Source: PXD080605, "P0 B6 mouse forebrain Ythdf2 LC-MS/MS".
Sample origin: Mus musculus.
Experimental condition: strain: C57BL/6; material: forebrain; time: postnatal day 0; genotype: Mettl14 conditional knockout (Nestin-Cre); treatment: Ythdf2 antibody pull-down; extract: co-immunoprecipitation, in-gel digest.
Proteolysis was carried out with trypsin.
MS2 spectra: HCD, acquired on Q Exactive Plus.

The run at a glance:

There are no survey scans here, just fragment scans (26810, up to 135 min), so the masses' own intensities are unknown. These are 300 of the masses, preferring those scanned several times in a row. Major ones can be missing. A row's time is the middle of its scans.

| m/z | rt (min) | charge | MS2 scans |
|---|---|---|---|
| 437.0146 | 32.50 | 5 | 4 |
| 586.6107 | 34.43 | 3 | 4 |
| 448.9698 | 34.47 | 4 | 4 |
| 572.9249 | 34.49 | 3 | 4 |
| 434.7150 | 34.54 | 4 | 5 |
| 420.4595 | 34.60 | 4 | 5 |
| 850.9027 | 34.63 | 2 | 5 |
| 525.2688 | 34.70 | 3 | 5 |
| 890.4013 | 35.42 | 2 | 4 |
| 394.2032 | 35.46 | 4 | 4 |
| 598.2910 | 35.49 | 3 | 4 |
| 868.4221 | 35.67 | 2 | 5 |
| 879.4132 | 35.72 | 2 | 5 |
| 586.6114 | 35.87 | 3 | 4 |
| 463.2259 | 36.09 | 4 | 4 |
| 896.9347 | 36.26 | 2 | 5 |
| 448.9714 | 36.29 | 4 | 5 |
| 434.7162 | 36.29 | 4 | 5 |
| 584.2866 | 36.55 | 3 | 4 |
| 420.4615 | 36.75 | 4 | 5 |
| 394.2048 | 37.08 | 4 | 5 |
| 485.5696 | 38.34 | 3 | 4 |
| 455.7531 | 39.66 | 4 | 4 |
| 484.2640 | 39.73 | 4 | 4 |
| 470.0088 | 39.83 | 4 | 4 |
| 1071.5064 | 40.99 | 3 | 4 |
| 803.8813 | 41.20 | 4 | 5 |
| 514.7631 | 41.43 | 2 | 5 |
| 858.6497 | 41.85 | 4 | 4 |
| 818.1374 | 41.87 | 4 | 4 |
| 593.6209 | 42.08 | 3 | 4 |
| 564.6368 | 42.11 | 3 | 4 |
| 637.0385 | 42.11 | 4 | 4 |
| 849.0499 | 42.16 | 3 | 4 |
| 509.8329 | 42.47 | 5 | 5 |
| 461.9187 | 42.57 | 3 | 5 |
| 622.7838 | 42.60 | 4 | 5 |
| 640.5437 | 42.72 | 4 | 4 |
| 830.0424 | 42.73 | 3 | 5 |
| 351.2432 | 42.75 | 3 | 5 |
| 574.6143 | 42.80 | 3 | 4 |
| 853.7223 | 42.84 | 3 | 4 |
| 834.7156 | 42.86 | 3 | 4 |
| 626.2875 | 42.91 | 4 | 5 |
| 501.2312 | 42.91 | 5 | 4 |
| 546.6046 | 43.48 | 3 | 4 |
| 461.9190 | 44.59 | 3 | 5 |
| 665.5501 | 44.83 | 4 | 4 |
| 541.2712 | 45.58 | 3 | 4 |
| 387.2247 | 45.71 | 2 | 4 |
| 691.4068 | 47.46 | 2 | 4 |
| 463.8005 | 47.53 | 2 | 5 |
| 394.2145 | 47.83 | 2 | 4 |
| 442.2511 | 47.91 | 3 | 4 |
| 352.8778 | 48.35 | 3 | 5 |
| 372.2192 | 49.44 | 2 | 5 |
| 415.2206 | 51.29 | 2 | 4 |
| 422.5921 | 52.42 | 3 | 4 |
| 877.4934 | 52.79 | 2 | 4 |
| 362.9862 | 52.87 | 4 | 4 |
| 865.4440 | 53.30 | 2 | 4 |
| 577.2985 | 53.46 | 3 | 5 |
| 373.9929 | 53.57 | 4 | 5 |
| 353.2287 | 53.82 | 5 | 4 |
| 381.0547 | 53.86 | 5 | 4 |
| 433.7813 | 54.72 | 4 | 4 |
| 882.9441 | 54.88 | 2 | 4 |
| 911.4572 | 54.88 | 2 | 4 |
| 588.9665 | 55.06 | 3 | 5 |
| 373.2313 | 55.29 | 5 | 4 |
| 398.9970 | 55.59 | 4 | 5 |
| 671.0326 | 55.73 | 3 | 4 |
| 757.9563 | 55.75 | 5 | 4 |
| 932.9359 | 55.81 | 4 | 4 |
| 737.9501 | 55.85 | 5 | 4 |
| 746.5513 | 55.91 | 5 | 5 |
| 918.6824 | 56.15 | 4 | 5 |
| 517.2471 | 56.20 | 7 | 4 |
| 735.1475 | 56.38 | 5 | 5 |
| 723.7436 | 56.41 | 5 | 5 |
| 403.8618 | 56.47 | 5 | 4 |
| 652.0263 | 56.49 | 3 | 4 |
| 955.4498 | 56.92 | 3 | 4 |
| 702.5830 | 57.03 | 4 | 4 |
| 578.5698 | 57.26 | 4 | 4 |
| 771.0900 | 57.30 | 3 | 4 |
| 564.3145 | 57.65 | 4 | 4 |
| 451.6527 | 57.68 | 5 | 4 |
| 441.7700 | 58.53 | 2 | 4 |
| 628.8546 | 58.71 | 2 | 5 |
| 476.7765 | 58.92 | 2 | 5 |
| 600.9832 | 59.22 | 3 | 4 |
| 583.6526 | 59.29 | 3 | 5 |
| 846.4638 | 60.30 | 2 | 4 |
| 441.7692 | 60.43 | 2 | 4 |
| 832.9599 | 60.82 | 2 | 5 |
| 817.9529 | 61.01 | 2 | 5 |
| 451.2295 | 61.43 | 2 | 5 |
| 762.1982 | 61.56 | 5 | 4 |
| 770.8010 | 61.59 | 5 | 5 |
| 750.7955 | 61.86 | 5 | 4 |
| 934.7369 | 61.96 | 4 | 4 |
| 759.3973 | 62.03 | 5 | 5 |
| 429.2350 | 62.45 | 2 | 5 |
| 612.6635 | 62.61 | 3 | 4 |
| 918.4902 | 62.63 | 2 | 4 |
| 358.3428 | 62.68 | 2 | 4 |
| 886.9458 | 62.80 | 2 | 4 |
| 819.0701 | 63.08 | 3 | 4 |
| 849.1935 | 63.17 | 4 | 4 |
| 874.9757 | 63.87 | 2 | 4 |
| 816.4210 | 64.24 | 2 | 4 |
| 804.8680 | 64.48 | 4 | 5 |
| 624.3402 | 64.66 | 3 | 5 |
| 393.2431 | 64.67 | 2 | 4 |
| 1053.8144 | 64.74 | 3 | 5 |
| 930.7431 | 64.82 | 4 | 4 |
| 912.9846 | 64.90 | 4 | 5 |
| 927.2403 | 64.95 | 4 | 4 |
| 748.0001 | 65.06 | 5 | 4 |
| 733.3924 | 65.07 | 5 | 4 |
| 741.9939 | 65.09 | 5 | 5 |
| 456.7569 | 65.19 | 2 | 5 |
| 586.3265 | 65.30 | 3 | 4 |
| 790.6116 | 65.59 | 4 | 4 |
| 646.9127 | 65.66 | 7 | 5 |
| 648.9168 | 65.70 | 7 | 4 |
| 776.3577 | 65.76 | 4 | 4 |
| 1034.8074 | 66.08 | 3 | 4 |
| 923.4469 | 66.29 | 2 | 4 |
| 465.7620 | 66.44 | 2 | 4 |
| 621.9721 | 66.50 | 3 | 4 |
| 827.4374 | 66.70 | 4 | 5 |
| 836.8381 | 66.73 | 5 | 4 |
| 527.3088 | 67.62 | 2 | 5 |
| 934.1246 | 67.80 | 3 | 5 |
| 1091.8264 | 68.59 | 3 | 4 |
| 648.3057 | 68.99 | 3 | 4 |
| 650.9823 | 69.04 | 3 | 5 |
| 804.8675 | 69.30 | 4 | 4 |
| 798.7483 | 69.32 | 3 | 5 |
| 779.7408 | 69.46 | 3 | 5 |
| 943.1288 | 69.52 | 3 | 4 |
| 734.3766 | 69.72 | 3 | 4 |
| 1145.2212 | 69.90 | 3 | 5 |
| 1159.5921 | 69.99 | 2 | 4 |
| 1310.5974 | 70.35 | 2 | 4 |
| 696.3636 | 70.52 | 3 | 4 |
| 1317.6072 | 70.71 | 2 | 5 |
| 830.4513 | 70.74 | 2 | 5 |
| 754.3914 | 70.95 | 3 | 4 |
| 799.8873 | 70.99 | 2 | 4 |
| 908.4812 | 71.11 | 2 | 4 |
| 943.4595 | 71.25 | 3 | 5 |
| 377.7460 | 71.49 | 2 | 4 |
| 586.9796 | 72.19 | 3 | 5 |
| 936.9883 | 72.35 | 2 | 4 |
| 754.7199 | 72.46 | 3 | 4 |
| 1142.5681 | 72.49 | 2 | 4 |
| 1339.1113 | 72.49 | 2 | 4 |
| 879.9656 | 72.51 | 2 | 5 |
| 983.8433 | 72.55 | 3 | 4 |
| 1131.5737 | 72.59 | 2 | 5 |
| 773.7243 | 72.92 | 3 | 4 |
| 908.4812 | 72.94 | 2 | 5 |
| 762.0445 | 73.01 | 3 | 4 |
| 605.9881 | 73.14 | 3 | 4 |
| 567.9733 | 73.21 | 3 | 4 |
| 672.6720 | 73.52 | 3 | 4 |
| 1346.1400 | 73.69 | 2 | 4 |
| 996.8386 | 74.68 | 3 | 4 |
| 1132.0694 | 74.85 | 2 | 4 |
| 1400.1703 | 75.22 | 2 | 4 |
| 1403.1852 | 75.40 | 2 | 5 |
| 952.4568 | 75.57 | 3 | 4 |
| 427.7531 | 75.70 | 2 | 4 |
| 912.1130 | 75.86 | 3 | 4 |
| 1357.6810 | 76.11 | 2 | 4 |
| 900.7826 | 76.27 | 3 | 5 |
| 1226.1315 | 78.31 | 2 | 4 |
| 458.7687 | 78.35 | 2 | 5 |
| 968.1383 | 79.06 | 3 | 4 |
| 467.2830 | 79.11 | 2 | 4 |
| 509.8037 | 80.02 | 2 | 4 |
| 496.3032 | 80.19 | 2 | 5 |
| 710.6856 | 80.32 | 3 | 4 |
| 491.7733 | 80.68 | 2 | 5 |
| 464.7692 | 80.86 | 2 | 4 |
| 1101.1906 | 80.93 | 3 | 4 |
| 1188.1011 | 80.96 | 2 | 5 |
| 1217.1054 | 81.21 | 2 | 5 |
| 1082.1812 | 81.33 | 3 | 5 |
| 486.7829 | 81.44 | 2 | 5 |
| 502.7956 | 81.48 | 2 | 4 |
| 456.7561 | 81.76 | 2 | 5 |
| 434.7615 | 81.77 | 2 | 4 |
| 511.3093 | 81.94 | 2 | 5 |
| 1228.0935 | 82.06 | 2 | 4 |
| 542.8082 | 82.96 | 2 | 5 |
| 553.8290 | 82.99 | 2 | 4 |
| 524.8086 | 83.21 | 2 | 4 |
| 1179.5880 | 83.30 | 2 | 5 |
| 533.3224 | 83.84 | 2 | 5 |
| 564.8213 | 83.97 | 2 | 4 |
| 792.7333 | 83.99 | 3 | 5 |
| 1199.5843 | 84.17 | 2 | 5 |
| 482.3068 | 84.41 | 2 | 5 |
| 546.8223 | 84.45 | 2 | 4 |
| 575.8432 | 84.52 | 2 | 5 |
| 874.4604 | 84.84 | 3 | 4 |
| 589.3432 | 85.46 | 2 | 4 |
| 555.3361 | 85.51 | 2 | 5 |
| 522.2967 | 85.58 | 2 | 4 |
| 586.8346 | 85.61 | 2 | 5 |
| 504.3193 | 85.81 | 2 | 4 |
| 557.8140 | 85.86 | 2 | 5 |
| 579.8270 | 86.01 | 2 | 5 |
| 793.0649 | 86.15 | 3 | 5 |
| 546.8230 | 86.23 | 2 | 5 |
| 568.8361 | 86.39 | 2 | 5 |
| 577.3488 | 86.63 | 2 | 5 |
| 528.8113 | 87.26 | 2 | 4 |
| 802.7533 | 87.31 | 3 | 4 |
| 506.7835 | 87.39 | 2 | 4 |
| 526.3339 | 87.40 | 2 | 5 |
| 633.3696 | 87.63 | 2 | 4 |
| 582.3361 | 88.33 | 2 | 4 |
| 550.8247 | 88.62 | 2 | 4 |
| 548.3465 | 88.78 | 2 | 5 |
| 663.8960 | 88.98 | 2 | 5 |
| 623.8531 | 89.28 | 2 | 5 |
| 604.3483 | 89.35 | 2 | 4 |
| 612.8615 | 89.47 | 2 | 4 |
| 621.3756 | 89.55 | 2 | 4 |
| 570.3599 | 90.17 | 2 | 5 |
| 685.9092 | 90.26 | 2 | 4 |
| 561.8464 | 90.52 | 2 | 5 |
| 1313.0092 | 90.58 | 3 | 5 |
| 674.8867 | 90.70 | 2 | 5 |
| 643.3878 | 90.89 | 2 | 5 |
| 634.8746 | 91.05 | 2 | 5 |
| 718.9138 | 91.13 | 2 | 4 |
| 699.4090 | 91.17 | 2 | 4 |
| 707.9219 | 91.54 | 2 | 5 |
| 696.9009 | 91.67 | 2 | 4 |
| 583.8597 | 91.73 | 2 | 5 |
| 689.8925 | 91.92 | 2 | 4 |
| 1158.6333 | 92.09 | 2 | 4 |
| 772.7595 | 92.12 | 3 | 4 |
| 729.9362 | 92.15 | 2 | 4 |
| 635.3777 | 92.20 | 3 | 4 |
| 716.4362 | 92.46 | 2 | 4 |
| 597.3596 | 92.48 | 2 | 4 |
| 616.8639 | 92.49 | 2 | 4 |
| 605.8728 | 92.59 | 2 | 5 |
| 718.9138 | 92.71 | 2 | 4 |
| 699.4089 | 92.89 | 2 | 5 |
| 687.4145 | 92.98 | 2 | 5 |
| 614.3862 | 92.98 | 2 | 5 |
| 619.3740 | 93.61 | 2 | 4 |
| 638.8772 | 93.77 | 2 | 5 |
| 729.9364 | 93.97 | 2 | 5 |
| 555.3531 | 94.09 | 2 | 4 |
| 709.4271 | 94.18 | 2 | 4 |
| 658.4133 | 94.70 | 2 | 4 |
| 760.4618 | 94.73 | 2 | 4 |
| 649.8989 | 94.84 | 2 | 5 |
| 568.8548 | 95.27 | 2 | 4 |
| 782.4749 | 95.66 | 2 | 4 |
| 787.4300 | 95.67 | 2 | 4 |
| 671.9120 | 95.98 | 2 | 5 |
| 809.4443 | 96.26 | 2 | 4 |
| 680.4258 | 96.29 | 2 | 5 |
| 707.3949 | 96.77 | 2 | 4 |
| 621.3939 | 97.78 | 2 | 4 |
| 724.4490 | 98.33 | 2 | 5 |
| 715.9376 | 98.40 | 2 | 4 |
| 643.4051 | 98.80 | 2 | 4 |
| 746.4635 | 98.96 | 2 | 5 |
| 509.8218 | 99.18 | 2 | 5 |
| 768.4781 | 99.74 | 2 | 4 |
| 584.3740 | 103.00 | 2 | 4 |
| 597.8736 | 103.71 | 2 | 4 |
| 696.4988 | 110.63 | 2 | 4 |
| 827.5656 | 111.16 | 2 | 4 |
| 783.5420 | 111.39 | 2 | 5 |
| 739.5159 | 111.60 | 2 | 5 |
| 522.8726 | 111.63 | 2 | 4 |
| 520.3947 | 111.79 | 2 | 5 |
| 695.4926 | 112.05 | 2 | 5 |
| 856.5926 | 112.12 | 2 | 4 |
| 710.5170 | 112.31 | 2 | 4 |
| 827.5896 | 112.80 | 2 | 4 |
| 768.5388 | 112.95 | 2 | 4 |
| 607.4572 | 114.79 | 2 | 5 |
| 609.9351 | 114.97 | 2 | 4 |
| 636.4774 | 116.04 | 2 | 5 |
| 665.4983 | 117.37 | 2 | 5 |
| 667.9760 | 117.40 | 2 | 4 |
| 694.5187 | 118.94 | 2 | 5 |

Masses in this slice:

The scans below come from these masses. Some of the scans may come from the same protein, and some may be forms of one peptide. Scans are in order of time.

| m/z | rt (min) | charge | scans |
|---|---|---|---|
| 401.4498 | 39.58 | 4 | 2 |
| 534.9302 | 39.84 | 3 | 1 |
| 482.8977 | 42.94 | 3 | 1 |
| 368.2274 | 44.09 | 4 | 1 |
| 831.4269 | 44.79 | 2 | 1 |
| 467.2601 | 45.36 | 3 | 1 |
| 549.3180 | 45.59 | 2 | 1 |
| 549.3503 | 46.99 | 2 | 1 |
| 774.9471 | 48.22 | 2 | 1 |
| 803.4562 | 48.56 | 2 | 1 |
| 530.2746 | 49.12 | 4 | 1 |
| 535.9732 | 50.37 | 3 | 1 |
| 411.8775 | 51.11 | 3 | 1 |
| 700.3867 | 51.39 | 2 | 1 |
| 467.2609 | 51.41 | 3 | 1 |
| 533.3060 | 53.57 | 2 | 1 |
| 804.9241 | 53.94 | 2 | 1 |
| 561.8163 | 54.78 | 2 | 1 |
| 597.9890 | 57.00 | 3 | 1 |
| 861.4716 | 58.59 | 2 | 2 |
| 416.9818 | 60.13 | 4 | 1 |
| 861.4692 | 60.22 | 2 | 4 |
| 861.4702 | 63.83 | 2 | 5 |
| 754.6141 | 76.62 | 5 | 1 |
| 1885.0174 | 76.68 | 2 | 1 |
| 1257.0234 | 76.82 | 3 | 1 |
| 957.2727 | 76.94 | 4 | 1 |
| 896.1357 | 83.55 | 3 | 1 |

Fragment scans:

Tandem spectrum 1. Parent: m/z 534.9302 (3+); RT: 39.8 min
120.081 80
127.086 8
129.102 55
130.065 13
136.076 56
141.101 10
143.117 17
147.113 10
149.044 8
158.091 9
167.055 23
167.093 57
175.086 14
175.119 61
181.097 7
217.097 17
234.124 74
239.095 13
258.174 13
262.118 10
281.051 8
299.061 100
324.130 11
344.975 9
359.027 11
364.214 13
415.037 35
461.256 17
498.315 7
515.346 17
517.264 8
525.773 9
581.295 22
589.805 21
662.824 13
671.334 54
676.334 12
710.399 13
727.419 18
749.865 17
ID: NFYQEH[+57.0215]PDLARR, 75%
Protein: Probable ATP-dependent RNA helicase DDX5 (Ddx5, Q61656), if the peptide is right
Fragment annotation: 175.119 [y1], 515.346 [y4], 258.174 [y4++], 727.419 [y6], 364.214 [y6++], 461.256 [y7++], 525.773 [y8++], 589.805 [y9++], 671.334 [y10++], 262.118 [b2], 158.091 [y1-NH3], 498.315 [y4-NH3], 710.399 [y6-NH3], 517.264 [y8-NH3++], 581.295 [y9-NH3++], 662.824 [y10-NH3++], 234.124 [a2], 324.130 [int. EH[+57.0215]], 120.081 [Imm-F], 136.076 [Imm-Y]

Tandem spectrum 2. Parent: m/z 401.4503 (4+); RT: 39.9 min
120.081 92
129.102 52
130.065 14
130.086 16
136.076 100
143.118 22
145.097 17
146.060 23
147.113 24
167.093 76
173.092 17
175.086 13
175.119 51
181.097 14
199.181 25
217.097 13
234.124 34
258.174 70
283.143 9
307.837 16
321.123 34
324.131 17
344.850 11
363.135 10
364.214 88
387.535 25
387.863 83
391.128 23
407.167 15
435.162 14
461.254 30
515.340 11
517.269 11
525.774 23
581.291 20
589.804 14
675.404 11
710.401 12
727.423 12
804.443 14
ID: NFYQEH[+57.0215]PDLARR, 70%
Protein: Probable ATP-dependent RNA helicase DDX5 (Ddx5, Q61656), if the peptide is right
Fragment annotation: 175.119 [y1], 515.340 [y4], 258.174 [y4++], 727.423 [y6], 364.214 [y6++], 461.254 [y7++], 307.837 [y7+++], 525.774 [y8++], 589.804 [y9++], 581.291 [y9-NH3++], 407.167 [b3-H2O], 234.124 [a2], 324.131 [int. EH[+57.0215]], 120.081 [Imm-F], 136.076 [Imm-Y]

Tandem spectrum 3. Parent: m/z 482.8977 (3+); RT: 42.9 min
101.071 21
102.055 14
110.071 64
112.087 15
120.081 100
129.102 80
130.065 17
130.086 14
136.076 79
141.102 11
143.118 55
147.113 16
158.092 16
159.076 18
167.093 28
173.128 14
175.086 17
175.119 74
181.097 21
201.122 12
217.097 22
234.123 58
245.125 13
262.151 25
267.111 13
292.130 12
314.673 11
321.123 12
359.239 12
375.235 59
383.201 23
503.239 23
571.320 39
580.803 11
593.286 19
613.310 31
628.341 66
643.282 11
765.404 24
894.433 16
ID: NFYQEHPD[+57.0215]LAR, 65%; else NFYQEH[+57.0215]PDLAR, 10%
Too few site-determining ions to place the modification firmly.
Protein: Probable ATP-dependent RNA helicase DDX5 (Ddx5, Q61656), if the peptide is right
Fragment annotation (best match): 175.119 [y1], 359.239 [y3], 628.341 [y5], 314.673 [y5++], 765.404 [y6], 383.201 [y6++], 894.433 [y7], 593.286 [y9++], 158.092 [y1-NH3], 503.239 [y8-NH3++], 234.123 [a2], 267.111 [int. EH], 292.130 [int. YQ], 101.071 [Imm-Q], 102.055 [Imm-E], 110.071 [Imm-H], 112.087 [Imm-R-NH3], 120.081 [Imm-F], 136.076 [Imm-Y]

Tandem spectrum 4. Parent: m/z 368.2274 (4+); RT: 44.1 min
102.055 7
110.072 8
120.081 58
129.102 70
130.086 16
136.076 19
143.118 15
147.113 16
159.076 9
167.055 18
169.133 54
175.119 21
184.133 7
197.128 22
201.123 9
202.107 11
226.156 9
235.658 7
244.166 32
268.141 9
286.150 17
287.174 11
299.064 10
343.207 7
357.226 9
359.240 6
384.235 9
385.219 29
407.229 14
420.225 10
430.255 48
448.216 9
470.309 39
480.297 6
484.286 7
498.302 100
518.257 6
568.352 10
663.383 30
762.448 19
ID: ERVLIPVKQYPK, 99%
Protein: KH domain-containing, RNA-binding, signal transduction-associated protein 1 (Khdrbs1, Q60749) (or a close relative)
Fragment annotation: 147.113 [y1], 244.166 [y2], 407.229 [y3], 663.383 [y5], 762.448 [y6], 430.255 [y7++], 287.174 [y7+++], 286.150 [b2], 385.219 [b3], 498.302 [b4], 129.102 [y1-H2O], 130.086 [y1-NH3], 226.156 [y2-H2O], 518.257 [y4-NH3], 268.141 [b2-H2O], 480.297 [b4-H2O], 102.055 [a1], 357.226 [a3], 470.309 [a4], 169.133 [int. PV-CO], 197.128 [int. PV], 420.225 [int. KQY], 136.076 [Imm-Y]

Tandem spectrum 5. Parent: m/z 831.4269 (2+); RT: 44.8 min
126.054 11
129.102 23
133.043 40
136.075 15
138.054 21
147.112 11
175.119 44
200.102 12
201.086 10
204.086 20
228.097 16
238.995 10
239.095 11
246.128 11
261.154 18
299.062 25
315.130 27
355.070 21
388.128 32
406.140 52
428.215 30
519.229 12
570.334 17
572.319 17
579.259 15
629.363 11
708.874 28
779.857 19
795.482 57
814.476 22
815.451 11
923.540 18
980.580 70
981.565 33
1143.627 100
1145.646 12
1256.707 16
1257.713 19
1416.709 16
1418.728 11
ID: [+57.0215]-STC[+57.0215]IYGGAPKGPQIR, 70%
Protein: Probable ATP-dependent RNA helicase DDX5 (Ddx5, Q61656) (or a close relative), if the peptide is right
Fragment annotation: 175.119 [y1], 570.334 [y5], 795.482 [y7], 923.540 [y9], 1143.627 [y11], 572.319 [y11++], 1256.707 [y12], 708.874 [y13++], 406.140 [b3], 228.097 [b2-H2O], 388.128 [b3-H2O], 133.043 [Imm-C(cam)], 136.075 [Imm-Y], 1257.713 [y12 iso1]

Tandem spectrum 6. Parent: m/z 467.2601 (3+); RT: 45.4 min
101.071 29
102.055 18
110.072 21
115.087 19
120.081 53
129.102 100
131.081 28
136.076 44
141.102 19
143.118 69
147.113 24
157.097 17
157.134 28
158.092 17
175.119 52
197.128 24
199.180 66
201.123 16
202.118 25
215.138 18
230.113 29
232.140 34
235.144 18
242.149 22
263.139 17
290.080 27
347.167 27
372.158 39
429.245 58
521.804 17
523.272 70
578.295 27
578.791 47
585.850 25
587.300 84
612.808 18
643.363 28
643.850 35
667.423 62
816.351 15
ID: LLQLVE[+57.0215]DRGSGR, 20%; else LLQLVED[+57.0215]RGSGR, 15%
Too few site-determining ions to place the modification firmly.
Protein: Probable ATP-dependent RNA helicase DDX5 (Ddx5, Q61656), if the peptide is right
Fragment annotation (best match): 175.119 [y1], 232.140 [y2], 523.272 [y9++], 587.300 [y10++], 643.850 [y11++], 158.092 [y1-NH3], 816.351 [y7-NH3], 578.295 [y10-H2O++], 578.791 [y10-NH3++], 199.180 [a2], 101.071 [Imm-Q]

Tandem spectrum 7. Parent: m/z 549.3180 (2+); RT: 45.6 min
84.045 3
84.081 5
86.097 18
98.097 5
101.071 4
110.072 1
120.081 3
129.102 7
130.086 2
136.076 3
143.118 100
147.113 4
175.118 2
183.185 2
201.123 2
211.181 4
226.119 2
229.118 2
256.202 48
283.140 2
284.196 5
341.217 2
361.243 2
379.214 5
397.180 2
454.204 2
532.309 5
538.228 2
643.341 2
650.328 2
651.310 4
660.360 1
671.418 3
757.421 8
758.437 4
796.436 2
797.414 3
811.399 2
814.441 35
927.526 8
ID: [+57.0215]-ILGPQGNTIK, 85%
Protein: KH domain-containing, RNA-binding, signal transduction-associated protein 1 (Khdrbs1, Q60749)
Fragment annotation: 147.113 [y1], 361.243 [y3], 532.309 [y5], 660.360 [y6], 757.421 [y7], 379.214 [y7++], 814.441 [y8], 927.526 [y9], 284.196 [b2], 341.217 [b3], 129.102 [y1-H2O], 130.086 [y1-NH3], 643.341 [y6-NH3], 796.436 [y8-H2O], 797.414 [y8-NH3], 143.118 [a1], 256.202 [a2], 226.119 [int. PQ], 283.140 [int. GPQ], 397.180 [int. PQGN], 84.045 [Imm-Q-NH3], 84.081 [Imm-K-NH3], 86.097 [Imm-L/I], 101.071 [Imm-Q]

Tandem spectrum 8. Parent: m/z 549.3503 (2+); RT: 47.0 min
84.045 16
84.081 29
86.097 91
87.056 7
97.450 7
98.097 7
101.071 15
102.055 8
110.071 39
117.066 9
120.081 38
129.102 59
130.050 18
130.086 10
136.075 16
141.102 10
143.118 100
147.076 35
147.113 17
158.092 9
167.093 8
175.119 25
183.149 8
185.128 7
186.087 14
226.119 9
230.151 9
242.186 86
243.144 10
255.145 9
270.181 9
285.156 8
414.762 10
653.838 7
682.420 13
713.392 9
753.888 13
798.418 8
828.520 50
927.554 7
ID: unknown

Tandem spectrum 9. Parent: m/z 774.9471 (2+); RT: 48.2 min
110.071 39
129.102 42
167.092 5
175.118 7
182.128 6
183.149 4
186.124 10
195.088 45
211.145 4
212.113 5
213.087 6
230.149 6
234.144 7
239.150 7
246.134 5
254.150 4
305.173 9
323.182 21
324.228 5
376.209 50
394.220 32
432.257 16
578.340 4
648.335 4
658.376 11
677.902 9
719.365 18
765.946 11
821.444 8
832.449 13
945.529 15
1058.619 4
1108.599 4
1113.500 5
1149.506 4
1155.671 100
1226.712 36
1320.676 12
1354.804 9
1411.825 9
ID: HGKAPILIATDVASR, 99%
Protein: Probable ATP-dependent RNA helicase DDX5 (Ddx5, Q61656)
Fragment annotation: 175.118 [y1], 432.257 [y4], 648.335 [y6], 719.365 [y7], 832.449 [y8], 945.529 [y9], 1058.619 [y10], 1155.671 [y11], 578.340 [y11++], 1226.712 [y12], 1354.804 [y13], 677.902 [y13++], 1411.825 [y14], 195.088 [b2], 323.182 [b3], 394.220 [b4], 305.173 [b3-H2O], 376.209 [b4-H2O], 167.092 [a2], 765.946 [parent-H2O++], 183.149 [int. PI-CO], 186.124 [int. GK], 211.145 [int. PI], 324.228 [int. PIL], 110.071 [Imm-H]

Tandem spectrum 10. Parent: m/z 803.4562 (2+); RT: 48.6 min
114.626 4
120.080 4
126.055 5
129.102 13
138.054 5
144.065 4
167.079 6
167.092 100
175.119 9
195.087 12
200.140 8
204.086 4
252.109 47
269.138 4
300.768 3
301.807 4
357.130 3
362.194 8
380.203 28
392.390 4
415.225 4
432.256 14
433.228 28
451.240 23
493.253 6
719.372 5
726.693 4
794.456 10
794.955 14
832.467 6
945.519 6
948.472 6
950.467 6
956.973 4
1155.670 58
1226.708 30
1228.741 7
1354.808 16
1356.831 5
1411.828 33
Against scan 9, the neutral mass is about 57.02 Da heavier. The peaks in common include scan 9's y1, y4, y7, y11, y12, y13 and y14. Moved by the same mass: that scan's b2 to 252.109, b3 to 380.203, b4 to 451.240.
ID: [+57.0215]-HGKAPILIATDVASR, 55%; else H[+57.0215]GKAPILIATDVASR, 35%
Too few site-determining ions to place the modification firmly.
Protein: Probable ATP-dependent RNA helicase DDX5 (Ddx5, Q61656)
Fragment annotation (best match): 175.119 [y1], 432.256 [y4], 719.372 [y7], 1155.670 [y11], 1226.708 [y12], 1354.808 [y13], 1411.828 [y14], 195.087 [b1], 252.109 [b2], 380.203 [b3], 451.240 [b4], 415.225 [y4-NH3], 362.194 [b3-H2O], 433.228 [b4-H2O], 167.092 [a1], 794.456 [parent-H2O++], 200.140 [int. KA], 794.955 [parent-H2O++ iso1]

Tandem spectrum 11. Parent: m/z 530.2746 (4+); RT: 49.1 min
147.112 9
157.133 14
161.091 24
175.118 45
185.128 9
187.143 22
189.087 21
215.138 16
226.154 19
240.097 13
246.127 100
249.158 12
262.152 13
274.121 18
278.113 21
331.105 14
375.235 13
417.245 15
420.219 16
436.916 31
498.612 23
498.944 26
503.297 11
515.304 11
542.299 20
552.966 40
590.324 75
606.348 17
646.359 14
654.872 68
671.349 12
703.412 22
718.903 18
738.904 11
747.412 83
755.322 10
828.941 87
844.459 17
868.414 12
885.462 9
ID: STC[+57.0215]IYGGAPKGPQIRDLER, 99%
Protein: Probable ATP-dependent RNA helicase DDX5 (Ddx5, Q61656) (or a close relative)
Fragment annotation: 175.118 [y1], 417.245 [y3], 542.299 [y9++], 606.348 [y10++], 654.872 [y11++], 436.916 [y11+++], 718.903 [y13++], 747.412 [y14++], 498.612 [y14+++], 828.941 [y15++], 552.966 [y15+++], 189.087 [b2], 671.349 [y5-NH3], 646.359 [y11-NH3++], 738.904 [y14-NH3++], 331.105 [b3-H2O], 161.091 [a2], 226.154 [int. PK], 246.127 [int. C[+57.0215]I-CO], 274.121 [int. C[+57.0215]I], 278.113 [int. YGG], 498.944 [y14+++ iso1]

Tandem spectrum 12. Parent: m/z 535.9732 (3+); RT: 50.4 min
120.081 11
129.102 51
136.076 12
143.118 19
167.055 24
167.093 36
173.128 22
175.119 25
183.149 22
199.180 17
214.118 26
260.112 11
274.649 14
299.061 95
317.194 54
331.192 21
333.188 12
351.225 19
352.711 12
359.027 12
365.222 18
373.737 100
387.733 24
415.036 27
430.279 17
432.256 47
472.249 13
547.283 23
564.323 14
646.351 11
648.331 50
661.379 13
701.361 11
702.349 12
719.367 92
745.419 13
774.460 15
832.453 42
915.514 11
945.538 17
ID: [+57.0215]-HGKAPILIATDVASR, 30%; else H[+57.0215]GKAPILIATDVASR, 30%; else HGK[+57.0215]APILIATDVASR, 10%
Too few site-determining ions to place the modification firmly.
Protein: Probable ATP-dependent RNA helicase DDX5 (Ddx5, Q61656), if the peptide is right
Fragment annotation (best match): 175.119 [y1], 333.188 [y3], 432.256 [y4], 547.283 [y5], 648.331 [y6], 719.367 [y7], 832.453 [y8], 945.538 [y9], 274.649 [b5++], 661.379 [b6], 331.192 [b6++], 774.460 [b7], 387.733 [b7++], 701.361 [y7-H2O], 167.093 [a1]

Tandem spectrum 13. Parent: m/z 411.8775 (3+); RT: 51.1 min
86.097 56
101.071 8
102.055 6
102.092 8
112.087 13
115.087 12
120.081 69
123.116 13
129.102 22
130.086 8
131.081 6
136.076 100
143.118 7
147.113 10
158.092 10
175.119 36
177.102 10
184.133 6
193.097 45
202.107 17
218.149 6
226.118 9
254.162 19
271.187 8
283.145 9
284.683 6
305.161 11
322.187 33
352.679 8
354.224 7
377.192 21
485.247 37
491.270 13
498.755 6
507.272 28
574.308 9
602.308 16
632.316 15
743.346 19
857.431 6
ID: [+57.0215]-AAREFGVSPDK, 25%; else AARE[+57.0215]FGVSPDK, 15%; else YGRVAGC[+57.0215]SVHK, 5%
Protein: Valine--tRNA ligase (Vars1, Q9Z1Q9), if the peptide is right
Fragment annotation (best match): 147.113 [y1], 602.308 [y6], 485.247 [b4], 632.316 [b5], 129.102 [y1-H2O], 130.086 [y1-NH3], 857.431 [b8-H2O], 101.071 [a1], 102.055 [Imm-E], 112.087 [Imm-R-NH3], 120.081 [Imm-F]

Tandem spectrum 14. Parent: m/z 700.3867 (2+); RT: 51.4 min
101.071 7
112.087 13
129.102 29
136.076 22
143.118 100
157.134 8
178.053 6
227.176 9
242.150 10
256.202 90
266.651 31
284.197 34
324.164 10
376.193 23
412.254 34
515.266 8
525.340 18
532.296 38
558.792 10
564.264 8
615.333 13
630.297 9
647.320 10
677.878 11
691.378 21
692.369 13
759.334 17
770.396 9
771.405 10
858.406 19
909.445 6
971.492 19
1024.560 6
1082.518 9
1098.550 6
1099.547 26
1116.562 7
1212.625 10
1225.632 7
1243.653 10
ID: [+57.0215]-LLQLVEDRGSGR, 85%
Protein: Probable ATP-dependent RNA helicase DDX5 (Ddx5, Q61656)
Fragment annotation: 376.193 [y4], 532.296 [y5], 647.320 [y6], 324.164 [y6++], 1116.562 [y10], 558.792 [y10++], 615.333 [y11++], 284.197 [b2], 412.254 [b3], 525.340 [b4], 515.266 [y5-NH3], 630.297 [y6-NH3], 759.334 [y7-NH3], 858.406 [y8-NH3], 971.492 [y9-NH3], 1098.550 [y10-H2O], 1099.547 [y10-NH3], 1212.625 [y11-NH3], 143.118 [a1], 256.202 [a2], 691.378 [parent-H2O++], 242.150 [int. LQ], 101.071 [Imm-Q], 112.087 [Imm-R-NH3]

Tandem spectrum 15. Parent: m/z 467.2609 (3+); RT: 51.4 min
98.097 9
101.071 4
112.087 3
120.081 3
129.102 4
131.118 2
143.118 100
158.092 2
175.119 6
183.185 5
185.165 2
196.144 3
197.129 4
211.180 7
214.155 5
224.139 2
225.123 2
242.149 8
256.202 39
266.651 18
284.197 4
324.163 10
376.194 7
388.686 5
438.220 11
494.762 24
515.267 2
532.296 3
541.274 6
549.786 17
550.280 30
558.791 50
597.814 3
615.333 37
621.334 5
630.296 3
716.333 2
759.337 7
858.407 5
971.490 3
The same neutral mass as scan 14, at another charge and at about the same time. Recurring here: scan 14's b2, y4, y5, y6++, y10++ and y11++.
ID: [+57.0215]-LLQLVEDRGSGR, 85%
Protein: Probable ATP-dependent RNA helicase DDX5 (Ddx5, Q61656)
Fragment annotation: 175.119 [y1], 376.194 [y4], 532.296 [y5], 266.651 [y5++], 324.163 [y6++], 388.686 [y7++], 438.220 [y8++], 494.762 [y9++], 558.791 [y10++], 615.333 [y11++], 284.197 [b2], 158.092 [y1-NH3], 515.267 [y5-NH3], 630.296 [y6-NH3], 759.337 [y7-NH3], 858.407 [y8-NH3], 971.490 [y9-NH3], 549.786 [y10-H2O++], 550.280 [y10-NH3++], 143.118 [a1], 256.202 [a2], 214.155 [int. LQ-CO], 242.149 [int. LQ], 101.071 [Imm-Q], 112.087 [Imm-R-NH3]

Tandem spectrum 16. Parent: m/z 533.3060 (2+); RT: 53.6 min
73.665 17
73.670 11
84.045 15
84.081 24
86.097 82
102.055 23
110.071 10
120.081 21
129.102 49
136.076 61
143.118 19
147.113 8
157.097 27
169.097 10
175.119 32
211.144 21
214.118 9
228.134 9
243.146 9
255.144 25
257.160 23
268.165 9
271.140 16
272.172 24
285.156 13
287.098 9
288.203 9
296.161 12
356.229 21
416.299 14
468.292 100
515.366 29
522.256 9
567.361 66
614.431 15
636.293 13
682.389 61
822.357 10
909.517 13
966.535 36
ID: VGGGIDVPVPR, 99%
Protein: Far upstream element-binding protein 2 (Khsrp, Q3U0V1)
Fragment annotation: 175.119 [y1], 272.172 [y2], 468.292 [y4], 567.361 [y5], 682.389 [y6], 909.517 [y9], 966.535 [y10], 157.097 [b2], 214.118 [b3], 271.140 [b4], 255.144 [y2-NH3], 129.102 [a2], 243.146 [a4], 228.134 [int. GGI], 285.156 [int. GGGI], 86.097 [Imm-L/I]

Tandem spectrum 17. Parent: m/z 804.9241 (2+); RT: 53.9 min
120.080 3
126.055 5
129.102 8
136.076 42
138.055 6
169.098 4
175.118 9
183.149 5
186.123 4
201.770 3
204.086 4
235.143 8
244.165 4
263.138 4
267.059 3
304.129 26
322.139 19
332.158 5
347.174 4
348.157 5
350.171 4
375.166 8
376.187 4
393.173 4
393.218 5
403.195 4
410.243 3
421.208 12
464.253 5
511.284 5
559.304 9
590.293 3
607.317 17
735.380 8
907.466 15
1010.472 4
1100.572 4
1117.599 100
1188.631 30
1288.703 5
ID: ASYVAPLTAQPATYR, 99%
Protein: RNA-binding protein 14 (Rbm14, Q8C2Q3)
Fragment annotation: 175.118 [y1], 607.317 [y5], 735.380 [y6], 907.466 [y8], 1117.599 [y10], 559.304 [y10++], 1188.631 [y11], 322.139 [b3], 421.208 [b4], 590.293 [y5-NH3], 1100.572 [y10-NH3], 304.129 [b3-H2O], 403.195 [b4-H2O], 169.098 [int. AP], 235.143 [int. YV-CO], 263.138 [int. YV], 332.158 [int. SYV-H2O], 350.171 [int. SYV], 511.284 [int. PLTAQ], 136.076 [Imm-Y]

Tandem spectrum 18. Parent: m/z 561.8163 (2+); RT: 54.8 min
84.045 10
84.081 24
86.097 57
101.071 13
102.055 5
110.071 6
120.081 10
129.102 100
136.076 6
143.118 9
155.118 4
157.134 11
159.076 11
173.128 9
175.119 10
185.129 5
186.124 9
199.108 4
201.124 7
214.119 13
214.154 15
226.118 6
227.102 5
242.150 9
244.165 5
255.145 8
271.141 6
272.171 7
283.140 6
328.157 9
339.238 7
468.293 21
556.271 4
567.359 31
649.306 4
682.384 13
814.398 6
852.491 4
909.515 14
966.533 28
Against scan 16, this peptide measures about 57.02 Da heavier. Recurring here: scan 16's y1, y2, y4, y5, y6, y9 and y10. Shifted by that mass: that scan's b2 to 214.119, b3 to 271.141, b4 to 328.157.
ID: [+57.0215]-VGGGIDVPVPR, 85%
Protein: Far upstream element-binding protein 2 (Khsrp, Q3U0V1)
Fragment annotation: 175.119 [y1], 272.171 [y2], 468.293 [y4], 567.359 [y5], 682.384 [y6], 852.491 [y8], 909.515 [y9], 966.533 [y10], 214.119 [b2], 271.141 [b3], 328.157 [b4], 556.271 [b6], 255.145 [y2-NH3], 129.102 [a1], 186.124 [a2], 86.097 [Imm-L/I]

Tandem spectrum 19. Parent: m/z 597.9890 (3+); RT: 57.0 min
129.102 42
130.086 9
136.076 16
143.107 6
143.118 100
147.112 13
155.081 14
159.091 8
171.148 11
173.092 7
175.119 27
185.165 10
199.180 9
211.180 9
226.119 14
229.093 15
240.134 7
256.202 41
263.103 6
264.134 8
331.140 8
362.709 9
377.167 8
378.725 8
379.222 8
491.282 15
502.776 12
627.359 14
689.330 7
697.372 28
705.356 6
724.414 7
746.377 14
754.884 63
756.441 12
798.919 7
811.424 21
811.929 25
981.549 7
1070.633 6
ID: [+57.0215]-LIDFLEC[+57.0215]GKTNLRR, 40%
Protein: Probable ATP-dependent RNA helicase DDX5 (Ddx5, Q61656), if the peptide is right
Fragment annotation: 175.119 [y1], 502.776 [y8++], 697.372 [y11++], 754.884 [y12++], 811.424 [y13++], 746.377 [y12-NH3++], 143.118 [a1], 256.202 [a2], 263.103 [int. DF], 811.929 [y13++ iso1]

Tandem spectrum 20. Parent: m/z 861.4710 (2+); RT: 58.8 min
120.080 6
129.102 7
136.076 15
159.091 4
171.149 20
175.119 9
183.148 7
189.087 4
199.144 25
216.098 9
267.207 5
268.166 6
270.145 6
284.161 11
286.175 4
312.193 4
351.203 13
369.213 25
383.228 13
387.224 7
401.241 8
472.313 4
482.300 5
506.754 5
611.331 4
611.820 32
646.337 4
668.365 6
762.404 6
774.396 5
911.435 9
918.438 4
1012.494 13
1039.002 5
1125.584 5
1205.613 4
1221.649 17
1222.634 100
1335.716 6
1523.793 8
ID: VVSTLPITHQD[+57.0215]WLR, 70%
Fragment annotation: 175.119 [y1], 646.337 [y4], 774.396 [y5], 911.435 [y6], 1012.494 [y7], 506.754 [y7++], 1125.584 [y8], 1222.634 [y9], 611.820 [y9++], 1335.716 [y10], 668.365 [y10++], 1523.793 [y12], 762.404 [y12++], 199.144 [b2], 286.175 [b3], 387.224 [b4], 1205.613 [y9-NH3], 268.166 [b3-H2O], 369.213 [b4-H2O], 482.300 [b5-H2O], 171.149 [a2], 189.087 [int. ST], 312.193 [int. TLP], 401.241 [int. VSTL], 159.091 [Imm-W]

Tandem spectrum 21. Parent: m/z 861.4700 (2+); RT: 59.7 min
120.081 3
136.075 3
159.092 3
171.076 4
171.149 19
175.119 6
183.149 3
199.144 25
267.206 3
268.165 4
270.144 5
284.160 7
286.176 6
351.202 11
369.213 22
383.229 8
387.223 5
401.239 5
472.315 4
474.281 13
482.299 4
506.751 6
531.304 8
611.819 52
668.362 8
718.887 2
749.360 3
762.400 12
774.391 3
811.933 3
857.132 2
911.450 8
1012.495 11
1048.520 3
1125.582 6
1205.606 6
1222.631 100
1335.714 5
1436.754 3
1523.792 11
ID: VVSTLPITHQD[+57.0215]WLR, 65%; else VVSTLPITH[+57.0215]QDWLR, 5%
Too few site-determining ions to place the modification firmly.
Fragment annotation (best match): 175.119 [y1], 474.281 [y3], 774.391 [y5], 911.450 [y6], 1012.495 [y7], 506.751 [y7++], 1125.582 [y8], 1222.631 [y9], 611.819 [y9++], 1335.714 [y10], 668.362 [y10++], 1436.754 [y11], 718.887 [y11++], 1523.792 [y12], 762.400 [y12++], 811.933 [y13++], 199.144 [b2], 286.176 [b3], 387.223 [b4], 1205.606 [y9-NH3], 268.165 [b3-H2O], 369.213 [b4-H2O], 482.299 [b5-H2O], 171.149 [a2], 401.239 [int. VSTL], 749.360 [int. PITHQD[+57.0215]], 159.092 [Imm-W]

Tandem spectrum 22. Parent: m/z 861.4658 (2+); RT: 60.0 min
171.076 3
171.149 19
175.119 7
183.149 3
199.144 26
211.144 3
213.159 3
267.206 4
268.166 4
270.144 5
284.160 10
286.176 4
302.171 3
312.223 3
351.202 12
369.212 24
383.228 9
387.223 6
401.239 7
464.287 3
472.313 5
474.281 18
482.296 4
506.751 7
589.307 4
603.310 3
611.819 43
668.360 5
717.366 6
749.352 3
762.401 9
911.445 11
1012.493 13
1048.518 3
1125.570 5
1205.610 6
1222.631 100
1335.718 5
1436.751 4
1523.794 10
ID: VVSTLPITH[+57.0215]QDWLR, 90%
Fragment annotation: 175.119 [y1], 474.281 [y3], 589.307 [y4], 717.366 [y5], 911.445 [y6], 1012.493 [y7], 506.751 [y7++], 1125.570 [y8], 1222.631 [y9], 611.819 [y9++], 1335.718 [y10], 668.360 [y10++], 1436.751 [y11], 1523.794 [y12], 762.401 [y12++], 199.144 [b2], 286.176 [b3], 387.223 [b4], 1205.610 [y9-NH3], 603.310 [y9-NH3++], 268.166 [b3-H2O], 369.212 [b4-H2O], 482.296 [b5-H2O], 171.149 [a2], 183.149 [int. LP-CO], 211.144 [int. LP], 284.160 [int. STL-H2O], 302.171 [int. STL], 401.239 [int. VSTL], 749.352 [int. PITH[+57.0215]QD]

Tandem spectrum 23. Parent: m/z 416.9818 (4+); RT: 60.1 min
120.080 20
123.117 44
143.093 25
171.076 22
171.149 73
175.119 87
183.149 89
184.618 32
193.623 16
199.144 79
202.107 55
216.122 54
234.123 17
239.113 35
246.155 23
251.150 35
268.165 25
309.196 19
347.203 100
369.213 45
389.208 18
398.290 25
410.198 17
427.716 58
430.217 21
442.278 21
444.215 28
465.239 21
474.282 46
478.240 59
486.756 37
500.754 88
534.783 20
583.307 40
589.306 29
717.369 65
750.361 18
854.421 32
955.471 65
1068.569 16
Relative to scan 22, the neutral mass is about 57.02 Da lighter. The peaks in common include that scan's b2, y1, y3, y4 and y5. Shifted by that mass, divided by the ion's charge: scan 22's y6 to 854.421, y7 to 955.471, y7++ to 478.240, y8 to 1068.569, y9++ to 583.307.
ID: VVSTLPITHQDWLR, 99%
Fragment annotation: 175.119 [y1], 474.282 [y3], 589.306 [y4], 717.369 [y5], 854.421 [y6], 427.716 [y6++], 955.471 [y7], 478.240 [y7++], 1068.569 [y8], 534.783 [y8++], 583.307 [y9++], 389.208 [y9+++], 199.144 [b2], 268.165 [b3-H2O], 369.213 [b4-H2O], 171.149 [a2], 239.113 [int. TH]

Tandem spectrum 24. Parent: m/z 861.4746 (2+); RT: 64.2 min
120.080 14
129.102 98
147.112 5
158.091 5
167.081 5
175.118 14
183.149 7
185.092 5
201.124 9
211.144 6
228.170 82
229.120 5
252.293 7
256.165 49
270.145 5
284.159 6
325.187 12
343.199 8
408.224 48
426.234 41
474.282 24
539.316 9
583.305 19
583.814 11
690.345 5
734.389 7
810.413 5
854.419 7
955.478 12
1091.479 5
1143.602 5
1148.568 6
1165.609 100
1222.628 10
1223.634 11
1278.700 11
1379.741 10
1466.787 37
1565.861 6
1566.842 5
Against scan 23, the neutral mass is about 57.04 Da heavier. The peaks in common include that scan's y1, y3, y6, y7 and y9++.
ID: [+57.0215]-VVSTLPITHQDWLR, 80%
Fragment annotation: 175.118 [y1], 474.282 [y3], 854.419 [y6], 955.478 [y7], 1165.609 [y9], 583.305 [y9++], 1278.700 [y10], 1379.741 [y11], 1466.787 [y12], 1565.861 [y13], 256.165 [b2], 343.199 [b3], 158.091 [y1-NH3], 1148.568 [y9-NH3], 325.187 [b3-H2O], 426.234 [b4-H2O], 539.316 [b5-H2O], 129.102 [a1], 228.170 [a2], 183.149 [int. LP-CO], 211.144 [int. LP]

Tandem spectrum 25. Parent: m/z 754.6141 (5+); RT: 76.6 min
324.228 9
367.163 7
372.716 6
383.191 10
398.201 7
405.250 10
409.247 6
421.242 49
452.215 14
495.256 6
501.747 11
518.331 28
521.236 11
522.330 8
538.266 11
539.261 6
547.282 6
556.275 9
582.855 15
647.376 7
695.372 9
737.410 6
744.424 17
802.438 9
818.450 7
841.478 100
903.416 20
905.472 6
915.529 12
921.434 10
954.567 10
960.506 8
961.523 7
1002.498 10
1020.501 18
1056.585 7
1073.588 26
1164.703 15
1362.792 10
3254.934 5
ID: ASPATQPPPLLPPSTPGPDATVVGSAPTPLLPPSATAAVK, 60%
Protein: KH domain-containing, RNA-binding, signal transduction-associated protein 1 (Khdrbs1, Q60749), if the peptide is right
Fragment annotation: 647.376 [y7], 744.424 [y8], 372.716 [y8++], 841.478 [y9], 421.242 [y9++], 954.567 [y10], 1164.703 [y12], 582.855 [y12++], 1362.792 [y14], 556.275 [b6], 960.506 [b10], 1073.588 [b11], 538.266 [b6-H2O], 1056.585 [b11-NH3], 324.228 [int. PLL], 367.163 [int. PGPD], 383.191 [int. PPST], 398.201 [int. PATQ], 405.250 [int. PPPL], 409.247 [int. PTPL], 495.256 [int. PATQP], 518.331 [int. PPPLL], 522.330 [int. PTPLL]

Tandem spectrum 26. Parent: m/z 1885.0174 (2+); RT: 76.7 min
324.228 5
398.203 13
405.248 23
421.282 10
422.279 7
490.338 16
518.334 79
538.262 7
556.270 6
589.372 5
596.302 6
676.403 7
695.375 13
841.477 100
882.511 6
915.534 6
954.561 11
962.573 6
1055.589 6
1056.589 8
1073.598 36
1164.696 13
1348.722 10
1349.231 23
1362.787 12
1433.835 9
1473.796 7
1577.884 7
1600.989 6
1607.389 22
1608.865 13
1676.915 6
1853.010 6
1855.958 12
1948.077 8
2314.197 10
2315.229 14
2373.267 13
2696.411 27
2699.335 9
ID: ASPATQPPPLLPPSTPGPDATVVGSAPTPLLPPSATAAVK, 60%
Protein: KH domain-containing, RNA-binding, signal transduction-associated protein 1 (Khdrbs1, Q60749), if the peptide is right
Fragment annotation: 841.477 [y9], 954.561 [y10], 1164.696 [y12], 1362.787 [y14], 1433.835 [y15], 1577.884 [y17], 2696.411 [y29], 1348.722 [y29++], 1607.389 [y34++], 556.270 [b6], 1073.598 [b11], 538.262 [b6-H2O], 1055.589 [b11-H2O], 324.228 [int. PLL], 398.203 [int. PATQ], 405.248 [int. PPPL], 421.282 [int. PPLL], 518.334 [int. PPPLL], 1349.231 [y29++ iso1]

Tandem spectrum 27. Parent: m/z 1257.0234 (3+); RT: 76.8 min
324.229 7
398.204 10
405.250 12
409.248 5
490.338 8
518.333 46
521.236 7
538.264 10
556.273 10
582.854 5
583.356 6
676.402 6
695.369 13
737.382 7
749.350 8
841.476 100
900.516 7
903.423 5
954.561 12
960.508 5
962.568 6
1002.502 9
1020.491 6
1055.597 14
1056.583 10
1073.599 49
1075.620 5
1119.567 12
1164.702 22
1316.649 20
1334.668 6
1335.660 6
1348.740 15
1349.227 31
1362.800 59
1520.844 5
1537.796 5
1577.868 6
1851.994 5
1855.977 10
ID: ASPATQPPPLLPPSTPGPDATVVGSAPTPLLPPSATAAVK, 60%
Protein: KH domain-containing, RNA-binding, signal transduction-associated protein 1 (Khdrbs1, Q60749), if the peptide is right
Fragment annotation: 841.476 [y9], 954.561 [y10], 1164.702 [y12], 582.854 [y12++], 1362.800 [y14], 1348.740 [y29++], 556.273 [b6], 960.508 [b10], 1073.599 [b11], 538.264 [b6-H2O], 1055.597 [b11-H2O], 1056.583 [b11-NH3], 324.229 [int. PLL], 398.204 [int. PATQ], 405.250 [int. PPPL], 409.248 [int. PTPL], 518.333 [int. PPPLL], 583.356 [y12++ iso1]

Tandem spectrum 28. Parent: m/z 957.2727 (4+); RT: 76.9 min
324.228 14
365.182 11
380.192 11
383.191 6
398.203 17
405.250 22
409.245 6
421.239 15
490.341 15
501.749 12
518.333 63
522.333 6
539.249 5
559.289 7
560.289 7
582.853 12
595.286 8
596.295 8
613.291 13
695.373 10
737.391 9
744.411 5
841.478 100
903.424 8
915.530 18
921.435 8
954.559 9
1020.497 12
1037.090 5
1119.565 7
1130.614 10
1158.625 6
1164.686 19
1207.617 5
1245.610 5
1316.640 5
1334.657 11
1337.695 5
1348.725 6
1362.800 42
ID: [+57.0215]-ASPATQPPPLLPPSTPGPDATVVGSAPTPLLPPSATAAVK, 35%
Protein: KH domain-containing, RNA-binding, signal transduction-associated protein 1 (Khdrbs1, Q60749), if the peptide is right
Fragment annotation: 744.411 [y8], 841.478 [y9], 421.239 [y9++], 954.559 [y10], 1164.686 [y12], 582.853 [y12++], 1362.800 [y14], 1348.725 [y29++], 613.291 [b6], 1130.614 [b11], 595.286 [b6-H2O], 324.228 [int. PLL], 383.191 [int. PPST], 398.203 [int. PATQ], 405.250 [int. PPPL], 409.245 [int. PTPL], 518.333 [int. PPPLL]

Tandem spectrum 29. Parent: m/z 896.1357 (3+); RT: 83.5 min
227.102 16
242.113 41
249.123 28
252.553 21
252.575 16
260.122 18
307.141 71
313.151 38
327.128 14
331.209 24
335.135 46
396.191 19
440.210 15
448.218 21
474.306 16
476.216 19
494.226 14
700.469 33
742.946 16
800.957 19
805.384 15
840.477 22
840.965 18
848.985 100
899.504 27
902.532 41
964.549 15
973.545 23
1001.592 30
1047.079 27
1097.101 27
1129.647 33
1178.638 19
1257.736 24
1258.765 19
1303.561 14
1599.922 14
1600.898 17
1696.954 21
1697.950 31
ID: TGTAYTFFTPN[+0.9840]NIKQVSDLISVLR, 85%; else TGTAYTFFTPNN[+0.9840]IKQVSDLISVLR, 10%
Too few site-determining ions to place the modification firmly.
Protein: Probable ATP-dependent RNA helicase DDX5 (Ddx5, Q61656)
Fragment annotation (best match): 474.306 [y4], 700.469 [y6], 902.532 [y8], 1001.592 [y9], 1129.647 [y10], 1257.736 [y11], 742.946 [y13++], 1599.922 [y14], 1696.954 [y15], 848.985 [y15++], 899.504 [y16++], 1097.101 [y19++], 1178.638 [y20++], 260.122 [b3], 494.226 [b5], 840.477 [y15-NH3++], 242.113 [b3-H2O], 313.151 [b4-H2O], 476.216 [b5-H2O], 249.123 [int. TF], 327.128 [int. PN[+0.9840]N], 396.191 [int. TFF], 1697.950 [y15 iso1]

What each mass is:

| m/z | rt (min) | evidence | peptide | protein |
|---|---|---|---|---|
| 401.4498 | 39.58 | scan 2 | NFYQEH[+57.0215]PDLARR (uncertain) | Ddx5, if the peptide is right |
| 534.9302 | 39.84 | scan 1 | NFYQEH[+57.0215]PDLARR (uncertain) | Ddx5, if the peptide is right |
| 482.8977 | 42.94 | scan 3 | NFYQEHPD[+57.0215]LAR (uncertain) | Ddx5, if the peptide is right |
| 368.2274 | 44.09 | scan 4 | ERVLIPVKQYPK | Khdrbs1 (or a close relative) |
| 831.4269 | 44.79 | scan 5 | [+57.0215]-STC[+57.0215]IYGGAPKGPQIR (uncertain) | Ddx5 (or a close relative), if the peptide is right |
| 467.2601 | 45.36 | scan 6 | LLQLVE[+57.0215]DRGSGR (only a guess) | Ddx5, if the peptide is right |
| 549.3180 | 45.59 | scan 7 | [+57.0215]-ILGPQGNTIK | Khdrbs1 |
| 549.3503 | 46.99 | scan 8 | unknown | - |
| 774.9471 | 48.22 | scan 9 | HGKAPILIATDVASR | Ddx5 |
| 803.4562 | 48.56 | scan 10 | [+57.0215]-HGKAPILIATDVASR (site uncertain) | Ddx5 |
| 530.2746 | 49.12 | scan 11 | STC[+57.0215]IYGGAPKGPQIRDLER | Ddx5 (or a close relative) |
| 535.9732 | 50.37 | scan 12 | [+57.0215]-HGKAPILIATDVASR (only a guess) | Ddx5, if the peptide is right |
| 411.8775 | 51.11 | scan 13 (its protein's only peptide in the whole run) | [+57.0215]-AAREFGVSPDK (only a guess) | Vars1, if the peptide is right (rests on one peptide) |
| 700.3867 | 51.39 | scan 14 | [+57.0215]-LLQLVEDRGSGR | Ddx5 |
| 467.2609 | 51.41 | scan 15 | [+57.0215]-LLQLVEDRGSGR | Ddx5 |
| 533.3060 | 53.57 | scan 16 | VGGGIDVPVPR | Khsrp |
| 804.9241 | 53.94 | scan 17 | ASYVAPLTAQPATYR | Rbm14 |
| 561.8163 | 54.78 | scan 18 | [+57.0215]-VGGGIDVPVPR | Khsrp |
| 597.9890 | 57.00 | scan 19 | [+57.0215]-LIDFLEC[+57.0215]GKTNLRR (only a guess) | Ddx5, if the peptide is right |
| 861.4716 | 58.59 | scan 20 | VVSTLPITHQD[+57.0215]WLR (uncertain) | - |
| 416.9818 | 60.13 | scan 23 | VVSTLPITHQDWLR | - |
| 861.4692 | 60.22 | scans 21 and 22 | VVSTLPITH[+57.0215]QDWLR | - |
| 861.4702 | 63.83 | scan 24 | [+57.0215]-VVSTLPITHQDWLR (uncertain) | - |
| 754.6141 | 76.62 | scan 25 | ASPATQPPPLLPPSTPGPDATVVGSAPTPLLPPSATAAVK (uncertain) | Khdrbs1, if the peptide is right |
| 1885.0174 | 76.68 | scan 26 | ASPATQPPPLLPPSTPGPDATVVGSAPTPLLPPSATAAVK (uncertain) | Khdrbs1, if the peptide is right |
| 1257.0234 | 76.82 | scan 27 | ASPATQPPPLLPPSTPGPDATVVGSAPTPLLPPSATAAVK (uncertain) | Khdrbs1, if the peptide is right |
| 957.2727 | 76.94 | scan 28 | [+57.0215]-ASPATQPPPLLPPSTPGPDATVVGSAPTPLLPPSATAAVK (only a guess) | Khdrbs1, if the peptide is right |
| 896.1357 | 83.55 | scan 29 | TGTAYTFFTPN[+0.9840]NIKQVSDLISVLR (site uncertain) | Ddx5 |

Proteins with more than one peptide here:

- Scans 4 and 7: 2 peptides of KH domain-containing, RNA-binding, signal transduction-associated protein 1 (Khdrbs1, Q60749). These scans cover residues 158-169 and 176-185 of its 443 residues. 1 of the peptides could also come from a close relative. Scans 25, 26, 27 and 28 may belong here too.
- Scans 9, 10, 11, 14, 15 and 29: 4 peptides of Probable ATP-dependent RNA helicase DDX5 (Ddx5, Q61656). These scans cover residues 198-216, 389-403, 438-461 and 471-482 of its 614 residues. 1 of the peptides could also come from a close relative. Scans 1, 2, 3, 5, 6, 12 and 19 may belong here too.